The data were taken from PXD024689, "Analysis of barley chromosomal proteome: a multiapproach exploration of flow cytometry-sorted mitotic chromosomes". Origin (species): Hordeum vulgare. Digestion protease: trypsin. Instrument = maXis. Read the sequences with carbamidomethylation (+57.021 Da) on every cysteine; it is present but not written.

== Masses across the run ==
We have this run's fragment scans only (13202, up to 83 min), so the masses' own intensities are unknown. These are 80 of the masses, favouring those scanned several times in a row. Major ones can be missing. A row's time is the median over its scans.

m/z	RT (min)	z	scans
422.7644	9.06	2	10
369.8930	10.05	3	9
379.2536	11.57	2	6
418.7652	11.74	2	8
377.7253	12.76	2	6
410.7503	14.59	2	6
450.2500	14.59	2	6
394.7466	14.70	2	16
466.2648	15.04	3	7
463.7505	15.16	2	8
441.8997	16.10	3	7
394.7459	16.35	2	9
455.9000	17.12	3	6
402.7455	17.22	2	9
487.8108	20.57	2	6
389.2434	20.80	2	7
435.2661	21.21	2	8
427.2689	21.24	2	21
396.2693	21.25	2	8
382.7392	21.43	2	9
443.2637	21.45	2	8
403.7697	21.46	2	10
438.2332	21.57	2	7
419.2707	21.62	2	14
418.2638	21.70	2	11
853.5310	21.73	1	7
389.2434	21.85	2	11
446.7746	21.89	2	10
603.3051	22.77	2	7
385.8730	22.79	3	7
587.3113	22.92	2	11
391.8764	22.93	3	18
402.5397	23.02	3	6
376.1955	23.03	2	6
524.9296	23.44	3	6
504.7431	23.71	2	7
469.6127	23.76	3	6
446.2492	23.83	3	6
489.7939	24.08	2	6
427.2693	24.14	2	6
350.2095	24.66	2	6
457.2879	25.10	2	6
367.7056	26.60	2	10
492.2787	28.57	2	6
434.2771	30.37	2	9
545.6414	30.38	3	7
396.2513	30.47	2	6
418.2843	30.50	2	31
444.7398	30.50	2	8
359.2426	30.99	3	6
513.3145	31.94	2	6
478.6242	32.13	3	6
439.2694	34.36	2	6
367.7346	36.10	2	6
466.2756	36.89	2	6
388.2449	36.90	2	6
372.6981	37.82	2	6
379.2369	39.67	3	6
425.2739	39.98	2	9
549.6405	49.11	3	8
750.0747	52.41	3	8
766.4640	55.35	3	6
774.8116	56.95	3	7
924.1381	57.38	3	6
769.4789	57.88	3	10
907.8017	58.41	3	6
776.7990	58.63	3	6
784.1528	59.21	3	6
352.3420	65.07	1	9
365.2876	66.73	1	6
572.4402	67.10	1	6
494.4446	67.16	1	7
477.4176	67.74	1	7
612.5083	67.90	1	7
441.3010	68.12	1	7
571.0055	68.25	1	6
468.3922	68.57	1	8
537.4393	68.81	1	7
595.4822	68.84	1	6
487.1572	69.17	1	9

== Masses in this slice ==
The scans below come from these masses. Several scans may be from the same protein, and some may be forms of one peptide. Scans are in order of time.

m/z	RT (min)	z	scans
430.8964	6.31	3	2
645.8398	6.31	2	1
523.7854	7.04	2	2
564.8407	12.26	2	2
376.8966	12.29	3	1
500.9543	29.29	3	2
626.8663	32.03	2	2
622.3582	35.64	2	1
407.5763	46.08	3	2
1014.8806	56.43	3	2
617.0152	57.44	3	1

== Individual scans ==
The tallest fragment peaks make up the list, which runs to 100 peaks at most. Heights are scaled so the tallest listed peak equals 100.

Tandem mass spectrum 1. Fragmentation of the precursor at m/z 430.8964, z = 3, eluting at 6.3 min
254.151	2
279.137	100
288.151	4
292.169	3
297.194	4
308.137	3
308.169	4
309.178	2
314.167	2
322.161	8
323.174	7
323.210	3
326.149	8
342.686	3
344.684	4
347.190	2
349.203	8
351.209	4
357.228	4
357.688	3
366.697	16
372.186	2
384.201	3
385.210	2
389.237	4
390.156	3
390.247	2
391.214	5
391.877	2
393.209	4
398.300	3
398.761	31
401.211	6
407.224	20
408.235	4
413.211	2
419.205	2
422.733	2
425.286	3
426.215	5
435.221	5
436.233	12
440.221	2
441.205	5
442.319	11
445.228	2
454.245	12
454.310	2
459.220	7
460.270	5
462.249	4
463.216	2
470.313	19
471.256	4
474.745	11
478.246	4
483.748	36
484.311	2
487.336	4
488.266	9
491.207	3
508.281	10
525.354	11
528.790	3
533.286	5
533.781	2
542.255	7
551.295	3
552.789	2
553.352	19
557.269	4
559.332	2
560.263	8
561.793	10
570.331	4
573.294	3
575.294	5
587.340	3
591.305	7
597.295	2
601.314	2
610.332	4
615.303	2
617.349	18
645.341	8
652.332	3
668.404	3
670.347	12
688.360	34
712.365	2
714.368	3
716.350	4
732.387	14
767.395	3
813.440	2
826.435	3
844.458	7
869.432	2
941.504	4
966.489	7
Identified fragments: 254.151 int(PGV) | 279.137 y2 | 308.137 int(SHT-18) | 314.167 y5-18^2+ | 323.174 y5^2+ | 326.149 int(SHT) | 351.209 int(PGVP) | 357.688 y6-18^2+ | 391.214 int(GVPH) | 426.215 y7-18^2+ | 435.221 y7^2+ | 454.245 int(SHTK) | 474.745 y8-18^2+ | 483.748 y8^2+ | 488.266 int(PGVPH) | 508.281 y4 | 533.286 y9^2+ | 552.789 y10-18^2+ | 560.263 int(PHSHT) | 561.793 y10^2+ | 601.314 y11-18^2+ | 645.341 y5 | 688.360 int(PHSHTK) | 714.368 y6-18 | 869.432 y7 | 966.489 y8
Candidates: {"APGVPHSHTKPY": "99%"}
From: Predicted protein (F2DDC0)

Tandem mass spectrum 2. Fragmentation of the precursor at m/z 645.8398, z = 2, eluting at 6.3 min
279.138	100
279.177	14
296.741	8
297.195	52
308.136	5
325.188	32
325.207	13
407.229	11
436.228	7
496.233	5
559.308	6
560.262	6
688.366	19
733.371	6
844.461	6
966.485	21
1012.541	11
Identified fragments: 279.138 y2 | 297.195 a4 | 325.188 b4 | 407.229 y3 | 559.308 b6 | 560.262 int(PHSHT) | 966.485 y8 | 1012.541 b10
Candidates: {"APGVPHSHTKPY": "70%", "none of these": "30%"}
From: Predicted protein (F2DDC0), if the peptide is right

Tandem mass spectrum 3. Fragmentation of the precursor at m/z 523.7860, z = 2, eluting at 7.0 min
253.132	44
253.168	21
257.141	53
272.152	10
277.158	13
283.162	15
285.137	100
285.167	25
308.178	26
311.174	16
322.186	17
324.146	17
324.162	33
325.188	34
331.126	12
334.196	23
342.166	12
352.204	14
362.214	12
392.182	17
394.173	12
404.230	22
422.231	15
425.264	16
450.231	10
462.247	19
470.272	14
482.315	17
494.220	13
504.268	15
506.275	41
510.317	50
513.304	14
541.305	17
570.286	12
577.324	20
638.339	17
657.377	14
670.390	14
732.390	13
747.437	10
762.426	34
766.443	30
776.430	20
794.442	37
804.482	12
Identified fragments: 253.132 y2 | 257.141 a2 | 285.137 b2 | 324.146 b3-18 | 325.188 int(APGV) | 352.204 y3 | 404.230 int(FGKA) | 506.275 y5 | 577.324 y6 | 638.339 b6 | 762.426 y8 | 766.443 a8 | 776.430 b8-18 | 794.442 b8
Candidates: {"HFGKAPGVPH": "95%"}
From: Predicted protein (F2DDC0)

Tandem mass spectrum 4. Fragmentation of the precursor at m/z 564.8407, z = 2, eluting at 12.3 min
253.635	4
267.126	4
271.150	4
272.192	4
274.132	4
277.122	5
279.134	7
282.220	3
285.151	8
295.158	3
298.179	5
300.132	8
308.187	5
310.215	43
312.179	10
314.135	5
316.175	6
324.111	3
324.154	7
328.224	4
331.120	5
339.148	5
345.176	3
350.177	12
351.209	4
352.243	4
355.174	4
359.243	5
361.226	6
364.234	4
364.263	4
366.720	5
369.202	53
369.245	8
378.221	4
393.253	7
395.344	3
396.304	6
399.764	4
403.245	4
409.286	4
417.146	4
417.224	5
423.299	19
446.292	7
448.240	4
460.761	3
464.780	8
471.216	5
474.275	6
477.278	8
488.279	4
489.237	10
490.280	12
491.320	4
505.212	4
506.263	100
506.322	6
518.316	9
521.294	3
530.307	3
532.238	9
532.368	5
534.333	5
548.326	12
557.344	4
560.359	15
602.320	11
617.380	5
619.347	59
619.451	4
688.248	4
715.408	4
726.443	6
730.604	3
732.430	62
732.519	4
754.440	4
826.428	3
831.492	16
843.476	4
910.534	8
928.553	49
Identified fragments: 298.179 b3 | 310.215 int(PVL) | 312.179 y2 | 364.234 int(LLH) | 366.720 y6^2+ | 369.202 y3 | 409.286 int(VPVL) | 423.299 int(PVLL) | 464.780 y8^2+ | 489.237 y4-17 | 506.263 y4 | 560.359 int(PVLLH) | 602.320 y5-17 | 617.380 int(PVLLHG) | 619.347 y5 | 715.408 y6-17 | 732.430 y6 | 831.492 y7 | 928.553 y8
Candidates: {"TVPVLLHGHR": "99%"}
From: glutathione transferase (LOC123445493, A0A8I6XBZ0)

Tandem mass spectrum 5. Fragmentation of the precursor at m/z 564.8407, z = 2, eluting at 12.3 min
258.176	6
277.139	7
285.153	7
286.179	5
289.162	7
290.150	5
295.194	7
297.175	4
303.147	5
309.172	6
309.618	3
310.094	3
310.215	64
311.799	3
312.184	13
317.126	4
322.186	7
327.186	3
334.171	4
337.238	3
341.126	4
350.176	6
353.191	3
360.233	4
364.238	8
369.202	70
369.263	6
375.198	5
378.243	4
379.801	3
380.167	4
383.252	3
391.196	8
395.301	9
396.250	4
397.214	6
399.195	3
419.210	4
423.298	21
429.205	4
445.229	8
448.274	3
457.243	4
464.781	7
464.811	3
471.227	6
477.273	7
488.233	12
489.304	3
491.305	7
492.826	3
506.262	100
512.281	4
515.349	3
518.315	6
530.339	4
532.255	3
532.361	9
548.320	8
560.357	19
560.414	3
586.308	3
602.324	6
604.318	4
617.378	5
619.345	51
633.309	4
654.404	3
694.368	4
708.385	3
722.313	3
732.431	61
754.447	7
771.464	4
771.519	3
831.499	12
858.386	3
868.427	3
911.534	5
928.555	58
The same precursor as scan 4 and at about the same time. The peaks in common include that scan's y2, y3, y4, y5, y6, y7, y8 and y8^2+.
Identified fragments: 310.215 int(PVL) | 312.184 y2 | 364.238 int(LLH) | 369.202 y3 | 423.298 int(PVLL) | 464.781 y8^2+ | 506.262 y4 | 560.357 int(PVLLH) | 602.324 y5-17 | 617.378 int(PVLLHG) | 619.345 y5 | 732.431 y6 | 831.499 y7 | 911.534 y8-17 | 928.555 y8
Candidates: {"TVPVLLHGHR": "99%"}
From: glutathione transferase (LOC123445493, A0A8I6XBZ0)

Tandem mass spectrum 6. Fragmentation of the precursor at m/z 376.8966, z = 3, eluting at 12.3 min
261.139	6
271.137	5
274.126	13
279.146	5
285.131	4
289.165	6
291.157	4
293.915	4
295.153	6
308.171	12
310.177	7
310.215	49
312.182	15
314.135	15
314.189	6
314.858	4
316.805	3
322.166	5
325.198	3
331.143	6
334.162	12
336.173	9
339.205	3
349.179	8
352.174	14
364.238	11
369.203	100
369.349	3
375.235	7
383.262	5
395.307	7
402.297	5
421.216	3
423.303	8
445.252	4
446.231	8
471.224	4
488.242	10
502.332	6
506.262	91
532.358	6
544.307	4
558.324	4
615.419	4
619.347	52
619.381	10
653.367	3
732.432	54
Same neutral mass as scan 4, in a different charge state and at about the same time. Recurring here: scan 4's y2, y3, y4, y5 and y6.
Identified fragments: 295.153 y2-17 | 308.171 int(LHG) | 310.177 y5^2+ | 310.215 int(PVL) | 312.182 y2 | 352.174 y3-17 | 364.238 int(LLH) | 369.203 y3 | 423.303 int(PVLL) | 506.262 y4 | 619.347 y5 | 732.432 y6
Candidates: {"TVPVLLHGHR": "99%"}
From: glutathione transferase (LOC123445493, A0A8I6XBZ0)

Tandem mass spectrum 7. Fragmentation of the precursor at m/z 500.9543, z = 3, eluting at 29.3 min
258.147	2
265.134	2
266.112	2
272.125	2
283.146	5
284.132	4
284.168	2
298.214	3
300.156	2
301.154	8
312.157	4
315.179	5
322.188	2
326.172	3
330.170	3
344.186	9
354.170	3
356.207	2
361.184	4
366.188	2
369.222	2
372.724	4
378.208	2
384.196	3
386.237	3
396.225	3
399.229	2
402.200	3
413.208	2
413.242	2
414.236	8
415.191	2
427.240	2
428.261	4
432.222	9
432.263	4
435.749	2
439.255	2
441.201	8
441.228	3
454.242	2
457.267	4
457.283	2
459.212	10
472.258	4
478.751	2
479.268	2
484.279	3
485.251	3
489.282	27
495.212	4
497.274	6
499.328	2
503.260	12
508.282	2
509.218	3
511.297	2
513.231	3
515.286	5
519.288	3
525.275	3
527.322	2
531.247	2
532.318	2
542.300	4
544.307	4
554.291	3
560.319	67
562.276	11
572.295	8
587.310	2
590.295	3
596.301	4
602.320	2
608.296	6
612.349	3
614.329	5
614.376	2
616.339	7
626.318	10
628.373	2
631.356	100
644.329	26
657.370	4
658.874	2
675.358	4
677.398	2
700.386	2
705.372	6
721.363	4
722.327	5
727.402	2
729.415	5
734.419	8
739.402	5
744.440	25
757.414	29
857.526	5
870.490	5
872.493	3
Identified fragments: 258.147 b5^2+ | 298.214 int(LLA) | 301.154 b3 | 312.157 int(DIT-18) | 326.172 int(ITE-18) | 330.170 int(DIT) | 344.186 int(ITE) | 356.207 int(AAGR) | 372.724 y7^2+ | 396.225 b4-18 | 414.236 b4 | 427.240 b8-17^2+ | 432.263 y3 | 435.749 b8^2+ | 457.267 int(ITEL) | 459.212 int(DITE) | 472.258 y4-17 | 489.282 y4 | 497.274 b5-18 | 515.286 b5 | 544.307 y10^2+ | 560.319 y5 | 614.329 y6-17 | 616.339 a6 | 626.318 b6-18 | 631.356 y6 | 644.329 b6 | 729.415 a7 | 739.402 b7-18 | 744.440 y7 | 757.414 b7 | 857.526 y8
Candidates: {"GKDITELLAAGREK": "99%"}
From: Predicted protein (F2DAK8)

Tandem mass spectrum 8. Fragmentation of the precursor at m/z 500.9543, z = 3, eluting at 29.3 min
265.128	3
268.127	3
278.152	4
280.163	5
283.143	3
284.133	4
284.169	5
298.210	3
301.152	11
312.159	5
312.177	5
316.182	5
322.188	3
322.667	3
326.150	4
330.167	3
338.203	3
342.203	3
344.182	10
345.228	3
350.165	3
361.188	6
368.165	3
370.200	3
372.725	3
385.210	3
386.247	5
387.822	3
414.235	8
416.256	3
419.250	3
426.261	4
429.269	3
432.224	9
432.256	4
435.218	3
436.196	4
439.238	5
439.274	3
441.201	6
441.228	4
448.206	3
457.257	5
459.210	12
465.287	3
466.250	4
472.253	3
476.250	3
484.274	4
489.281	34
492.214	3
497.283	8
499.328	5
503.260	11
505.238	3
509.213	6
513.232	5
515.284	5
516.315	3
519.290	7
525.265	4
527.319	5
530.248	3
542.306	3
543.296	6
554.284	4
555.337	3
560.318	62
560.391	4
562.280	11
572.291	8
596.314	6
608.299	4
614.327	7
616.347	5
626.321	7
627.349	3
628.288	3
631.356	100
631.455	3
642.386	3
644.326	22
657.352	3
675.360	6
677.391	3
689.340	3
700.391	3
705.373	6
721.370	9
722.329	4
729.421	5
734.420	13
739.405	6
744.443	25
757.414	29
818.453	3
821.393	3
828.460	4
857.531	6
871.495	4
The same precursor as scan 7 and at about the same time. The peaks in common include scan 7's b7, y3, y4, y5, y6, y7, y7^2+ and y8.
Identified fragments: 283.143 b3-18 | 301.152 b3 | 312.159 int(DIT-18) | 316.182 y6^2+ | 322.667 b6^2+ | 330.167 int(DIT) | 344.182 int(ITE) | 370.200 b7-18^2+ | 372.725 y7^2+ | 414.235 b4 | 429.269 y8^2+ | 432.256 y3 | 459.210 int(DITE) | 472.253 y4-17 | 489.281 y4 | 515.284 b5 | 542.306 y5-18 | 543.296 y5-17 | 560.318 y5 | 614.327 y6-17 | 626.321 b6-18 | 631.356 y6 | 644.326 b6 | 729.421 a7 | 739.405 b7-18 | 744.443 y7 | 757.414 b7 | 857.531 y8
Candidates: {"GKDITELLAAGREK": "99%"}
From: Predicted protein (F2DAK8)

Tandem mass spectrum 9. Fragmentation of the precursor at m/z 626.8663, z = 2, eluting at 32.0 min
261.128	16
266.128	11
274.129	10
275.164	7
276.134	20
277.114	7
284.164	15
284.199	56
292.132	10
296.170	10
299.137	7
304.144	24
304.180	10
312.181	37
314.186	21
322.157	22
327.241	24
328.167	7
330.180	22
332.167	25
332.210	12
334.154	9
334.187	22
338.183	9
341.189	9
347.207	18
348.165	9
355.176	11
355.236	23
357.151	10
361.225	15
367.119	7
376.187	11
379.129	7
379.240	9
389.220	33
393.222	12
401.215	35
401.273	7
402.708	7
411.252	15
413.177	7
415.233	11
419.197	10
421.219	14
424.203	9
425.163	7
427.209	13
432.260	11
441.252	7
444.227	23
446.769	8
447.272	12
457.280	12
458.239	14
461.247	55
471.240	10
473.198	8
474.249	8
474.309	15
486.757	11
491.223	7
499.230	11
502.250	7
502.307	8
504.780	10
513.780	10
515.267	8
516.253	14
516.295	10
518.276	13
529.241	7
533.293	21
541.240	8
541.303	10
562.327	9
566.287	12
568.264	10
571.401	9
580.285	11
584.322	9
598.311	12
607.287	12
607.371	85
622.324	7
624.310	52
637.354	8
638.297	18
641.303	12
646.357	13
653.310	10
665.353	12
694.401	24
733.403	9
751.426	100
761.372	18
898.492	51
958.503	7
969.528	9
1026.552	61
Identified fragments: 276.134 int(GAF) | 284.164 int(SPV) | 284.199 b3 | 292.132 int(FGS) | 312.181 y2 | 327.241 a4 | 355.236 b4 | 389.220 int(IGAF) | 411.252 y3 | 474.309 a5 | 502.307 b5 | 504.780 y10-18^2+ | 513.780 y10^2+ | 607.371 y5 | 646.357 b7 | 694.401 y6 | 733.403 y7-18 | 751.426 y7 | 898.492 y8 | 969.528 y9 | 1026.552 y10
Candidates: {"LIGAFGSPVVHR": "99%"}
From: glutathione transferase (LOC123445493, A0A8I6XBZ0)

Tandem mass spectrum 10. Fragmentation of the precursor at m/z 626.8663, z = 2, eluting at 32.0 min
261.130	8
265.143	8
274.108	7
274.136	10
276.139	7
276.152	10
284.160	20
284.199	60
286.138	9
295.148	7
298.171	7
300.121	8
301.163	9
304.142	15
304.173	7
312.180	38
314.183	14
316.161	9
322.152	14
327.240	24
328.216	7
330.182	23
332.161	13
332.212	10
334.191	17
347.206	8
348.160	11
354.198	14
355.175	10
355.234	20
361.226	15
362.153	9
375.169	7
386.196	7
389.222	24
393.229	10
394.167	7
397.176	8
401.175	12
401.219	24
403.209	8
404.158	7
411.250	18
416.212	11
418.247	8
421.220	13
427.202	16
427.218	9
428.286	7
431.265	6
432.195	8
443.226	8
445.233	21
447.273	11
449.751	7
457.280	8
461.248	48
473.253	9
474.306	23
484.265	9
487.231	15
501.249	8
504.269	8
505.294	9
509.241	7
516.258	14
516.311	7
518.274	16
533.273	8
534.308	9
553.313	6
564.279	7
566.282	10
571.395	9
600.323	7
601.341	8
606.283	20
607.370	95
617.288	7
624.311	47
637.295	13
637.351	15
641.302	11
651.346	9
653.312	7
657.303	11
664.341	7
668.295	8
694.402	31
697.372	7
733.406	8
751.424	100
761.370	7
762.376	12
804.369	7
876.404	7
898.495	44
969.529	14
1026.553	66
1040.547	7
The same precursor as scan 9 and at about the same time. Recurring here: that scan's y2, y3, y5, y6, y7, y8, y9 and y10.
Identified fragments: 284.160 int(SPV) | 284.199 b3 | 312.180 y2 | 327.240 a4 | 355.234 b4 | 389.222 int(IGAF) | 411.250 y3 | 449.751 y8^2+ | 607.370 y5 | 694.402 y6 | 751.424 y7 | 898.495 y8 | 969.529 y9 | 1026.553 y10
Candidates: {"LIGAFGSPVVHR": "99%"}
From: glutathione transferase (LOC123445493, A0A8I6XBZ0)

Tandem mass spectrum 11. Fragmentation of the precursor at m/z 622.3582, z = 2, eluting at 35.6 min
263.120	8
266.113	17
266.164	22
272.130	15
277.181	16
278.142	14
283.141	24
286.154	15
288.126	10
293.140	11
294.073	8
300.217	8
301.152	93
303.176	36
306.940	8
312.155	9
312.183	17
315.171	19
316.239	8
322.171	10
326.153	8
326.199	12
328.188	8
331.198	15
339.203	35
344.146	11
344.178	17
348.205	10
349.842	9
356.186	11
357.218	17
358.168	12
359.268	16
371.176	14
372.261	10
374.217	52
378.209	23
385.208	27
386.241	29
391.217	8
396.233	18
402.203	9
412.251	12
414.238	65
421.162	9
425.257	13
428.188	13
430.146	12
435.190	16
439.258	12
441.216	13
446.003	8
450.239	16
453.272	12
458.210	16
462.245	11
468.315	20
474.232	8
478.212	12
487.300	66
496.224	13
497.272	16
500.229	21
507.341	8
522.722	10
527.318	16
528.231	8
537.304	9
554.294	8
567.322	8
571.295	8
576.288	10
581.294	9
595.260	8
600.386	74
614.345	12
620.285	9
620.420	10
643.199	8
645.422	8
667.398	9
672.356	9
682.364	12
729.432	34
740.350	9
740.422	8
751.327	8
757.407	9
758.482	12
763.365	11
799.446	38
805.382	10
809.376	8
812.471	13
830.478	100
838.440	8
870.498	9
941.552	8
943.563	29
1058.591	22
Against scan 7, this peptide measures about 257.14 Da lighter. Recurring here: scan 7's b3, b4 and b7. Shifted by that mass: scan 7's y5 to 303.176 (y3 here), y6 to 374.217 (y4 here), y7 to 487.300 (y5 here), y8 to 600.386 (y6 here).
Identified fragments: 283.141 b3-18 | 286.154 y3-17 | 301.152 b3 | 303.176 y3 | 374.217 y4 | 386.241 a4 | 414.238 b4 | 487.300 y5 | 497.272 b5-18 | 600.386 y6 | 729.432 y7 | 757.407 b7 | 812.471 y8-18 | 830.478 y8 | 870.498 b8 | 943.563 y9 | 1058.591 y10
Candidates: {"GKDITELLAAGR": "99%"}
From: Predicted protein (F2DAK8)

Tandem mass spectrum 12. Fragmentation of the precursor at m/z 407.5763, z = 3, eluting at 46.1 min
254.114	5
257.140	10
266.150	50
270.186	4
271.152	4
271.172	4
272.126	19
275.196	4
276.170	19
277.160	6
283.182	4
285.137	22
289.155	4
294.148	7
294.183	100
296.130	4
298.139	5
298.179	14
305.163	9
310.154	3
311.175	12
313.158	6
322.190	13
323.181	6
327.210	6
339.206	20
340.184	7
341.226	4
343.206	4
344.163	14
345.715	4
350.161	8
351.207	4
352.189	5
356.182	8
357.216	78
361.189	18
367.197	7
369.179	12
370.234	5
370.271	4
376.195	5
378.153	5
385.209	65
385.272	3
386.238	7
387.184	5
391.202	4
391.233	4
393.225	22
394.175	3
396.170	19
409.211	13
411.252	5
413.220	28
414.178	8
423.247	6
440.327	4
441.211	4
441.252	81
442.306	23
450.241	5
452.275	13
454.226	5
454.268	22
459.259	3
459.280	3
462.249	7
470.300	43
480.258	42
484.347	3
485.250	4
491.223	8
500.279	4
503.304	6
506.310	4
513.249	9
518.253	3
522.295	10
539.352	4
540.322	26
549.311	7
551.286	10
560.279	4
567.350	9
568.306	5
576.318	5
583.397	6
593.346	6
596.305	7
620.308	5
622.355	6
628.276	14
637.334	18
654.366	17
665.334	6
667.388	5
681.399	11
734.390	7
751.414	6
Identified fragments: 276.170 y2-18 | 277.160 y2-17 | 294.183 y2 | 311.175 int(PNV) | 339.206 b3-18 | 340.184 b3-17 | 357.216 b3 | 361.189 int(NVF) | 441.252 y3 | 442.306 a4 | 454.268 int(KDIP) | 470.300 b4 | 540.322 y4 | 567.350 b5 | 637.334 y5-17 | 654.366 y5 | 681.399 b6 | 734.390 y6-17 | 751.414 y6
Candidates: {"LKDIPNVFFK": "99%"}
From: DEK-C domain-containing protein (LOC123445278, A0A8I6XAW3)

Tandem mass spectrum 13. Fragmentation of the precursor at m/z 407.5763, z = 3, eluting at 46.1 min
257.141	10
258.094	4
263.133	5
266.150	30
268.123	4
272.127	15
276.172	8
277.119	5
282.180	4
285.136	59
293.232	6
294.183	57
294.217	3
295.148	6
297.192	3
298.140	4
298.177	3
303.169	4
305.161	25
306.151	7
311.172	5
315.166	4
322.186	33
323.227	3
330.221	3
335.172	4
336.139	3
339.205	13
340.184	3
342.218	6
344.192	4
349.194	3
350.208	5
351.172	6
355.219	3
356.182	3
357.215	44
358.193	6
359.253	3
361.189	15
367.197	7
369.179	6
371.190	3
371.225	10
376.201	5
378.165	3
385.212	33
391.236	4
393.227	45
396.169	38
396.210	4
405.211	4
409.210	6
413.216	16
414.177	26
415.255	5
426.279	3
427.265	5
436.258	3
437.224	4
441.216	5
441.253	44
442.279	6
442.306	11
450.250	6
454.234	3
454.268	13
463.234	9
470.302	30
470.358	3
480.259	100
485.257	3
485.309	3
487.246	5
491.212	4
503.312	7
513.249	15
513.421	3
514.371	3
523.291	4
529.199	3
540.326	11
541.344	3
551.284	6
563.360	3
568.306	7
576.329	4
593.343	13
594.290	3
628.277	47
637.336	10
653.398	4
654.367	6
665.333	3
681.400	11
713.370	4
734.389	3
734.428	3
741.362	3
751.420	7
The same precursor as scan 12 and at about the same time. The peaks in common include scan 12's b3, b4, b6, y2, y3, y4, y5 and y6.
Identified fragments: 276.172 y2-18 | 294.183 y2 | 311.172 int(PNV) | 339.205 b3-18 | 357.215 b3 | 361.189 int(NVF) | 441.253 y3 | 442.306 a4 | 454.268 int(KDIP) | 470.302 b4 | 523.291 y4-17 | 540.326 y4 | 637.336 y5-17 | 654.367 y5 | 681.400 b6 | 734.389 y6-17 | 751.420 y6
Candidates: {"LKDIPNVFFK": "99%"}
From: DEK-C domain-containing protein (LOC123445278, A0A8I6XAW3)

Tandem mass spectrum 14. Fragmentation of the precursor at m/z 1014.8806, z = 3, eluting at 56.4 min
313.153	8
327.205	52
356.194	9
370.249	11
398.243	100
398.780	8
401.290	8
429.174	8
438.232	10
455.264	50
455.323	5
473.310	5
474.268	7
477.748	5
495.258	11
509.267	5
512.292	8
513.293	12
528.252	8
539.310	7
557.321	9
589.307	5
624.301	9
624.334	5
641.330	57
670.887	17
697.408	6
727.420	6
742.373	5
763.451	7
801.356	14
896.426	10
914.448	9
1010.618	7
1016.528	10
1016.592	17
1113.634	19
Identified fragments: 327.205 b3 | 370.249 a4 | 398.243 b4 | 401.290 y3 | 455.264 b5 | 495.258 b6-17 | 557.321 y10^2+ | 624.301 b7-17 | 641.330 b7 | 670.887 y12^2+ | 801.356 b8 | 914.448 b9 | 1113.634 y10
Candidates: {"IVNAGGECLTFDQLALRAPTGENTILLR": "90%"}
From: Predicted protein (F2DDC0)

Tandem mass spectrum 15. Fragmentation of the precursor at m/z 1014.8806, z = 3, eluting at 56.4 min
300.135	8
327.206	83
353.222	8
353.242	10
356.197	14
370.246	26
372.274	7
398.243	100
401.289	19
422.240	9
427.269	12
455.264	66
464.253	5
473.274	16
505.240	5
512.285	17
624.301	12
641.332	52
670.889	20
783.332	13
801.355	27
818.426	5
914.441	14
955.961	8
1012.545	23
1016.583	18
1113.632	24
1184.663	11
Same precursor as scan 14 and at about the same time. The peaks in common include that scan's b4, b5, b7, b8, b9, y3, y10 and y12^2+.
Identified fragments: 327.206 b3 | 370.246 a4 | 398.243 b4 | 401.289 y3 | 427.269 a5 | 455.264 b5 | 512.285 b6 | 624.301 b7-17 | 641.332 b7 | 670.889 y12^2+ | 801.355 b8 | 914.441 b9 | 1016.583 y9 | 1113.632 y10 | 1184.663 y11
Candidates: {"IVNAGGECLTFDQLALRAPTGENTILLR": "90%"}
From: Predicted protein (F2DDC0)

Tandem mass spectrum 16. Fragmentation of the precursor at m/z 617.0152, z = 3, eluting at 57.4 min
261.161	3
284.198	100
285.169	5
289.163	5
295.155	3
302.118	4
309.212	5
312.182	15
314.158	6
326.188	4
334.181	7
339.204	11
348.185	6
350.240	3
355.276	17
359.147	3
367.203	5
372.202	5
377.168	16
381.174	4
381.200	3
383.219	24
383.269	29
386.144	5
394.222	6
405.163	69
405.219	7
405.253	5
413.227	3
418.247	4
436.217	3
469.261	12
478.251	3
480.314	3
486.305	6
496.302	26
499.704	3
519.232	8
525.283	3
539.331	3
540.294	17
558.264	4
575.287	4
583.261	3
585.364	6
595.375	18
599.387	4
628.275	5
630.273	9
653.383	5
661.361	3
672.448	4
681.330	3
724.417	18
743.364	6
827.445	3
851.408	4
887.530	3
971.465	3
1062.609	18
Identified fragments: 284.198 b3 | 295.155 y2-17 | 312.182 y2 | 339.204 int(PQL) | 355.276 a4 | 383.219 y3 | 383.269 b4 | 405.163 int(PFC) | 480.314 b5 | 496.302 y4 | 595.375 y5 | 630.273 int(PFCPQ) | 724.417 y6 | 743.364 int(PFCPQL) | 1062.609 y9
Candidates: {"GLIVPFCPQLEVLAHR": "99%"}
From: Glycosyltransferase (F2EBT6)

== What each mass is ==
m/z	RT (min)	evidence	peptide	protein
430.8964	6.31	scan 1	APGVPHSHTKPY	Predicted protein (F2DDC0)
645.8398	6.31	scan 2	APGVPHSHTKPY (uncertain)	Predicted protein (F2DDC0), if the peptide is right
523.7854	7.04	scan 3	HFGKAPGVPH	Predicted protein (F2DDC0)
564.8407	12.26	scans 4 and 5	TVPVLLHGHR	glutathione transferase (A0A8I6XBZ0)
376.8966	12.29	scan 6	TVPVLLHGHR	glutathione transferase (A0A8I6XBZ0)
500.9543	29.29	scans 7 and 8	GKDITELLAAGREK	Predicted protein (F2DAK8)
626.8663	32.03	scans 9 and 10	LIGAFGSPVVHR	glutathione transferase (A0A8I6XBZ0)
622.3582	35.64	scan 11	GKDITELLAAGR	Predicted protein (F2DAK8)
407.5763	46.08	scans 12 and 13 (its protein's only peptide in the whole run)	LKDIPNVFFK	DEK-C domain-containing protein (A0A8I6XAW3) (rests on one peptide)
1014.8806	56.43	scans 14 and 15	IVNAGGECLTFDQLALRAPTGENTILLR	Predicted protein (F2DDC0)
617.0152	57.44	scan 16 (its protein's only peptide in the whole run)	GLIVPFCPQLEVLAHR	Glycosyltransferase (F2EBT6) (rests on one peptide)

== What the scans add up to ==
- Scans 1, 3, 14 and 15: 3 peptides of Predicted protein (F2DDC0). These scans cover residues 137-164 and 175-190 of its 212 residues. Scan 2 may belong here too.
- Scans 4, 5, 6, 9 and 10: 2 peptides of glutathione transferase (LOC123445493, A0A8I6XBZ0). These scans cover residues 8-19 and 54-63 of its 232 residues.
- Scans 7, 8 and 11: 2 peptides of Predicted protein (F2DAK8). These scans cover residues 48-61 of its 113 residues.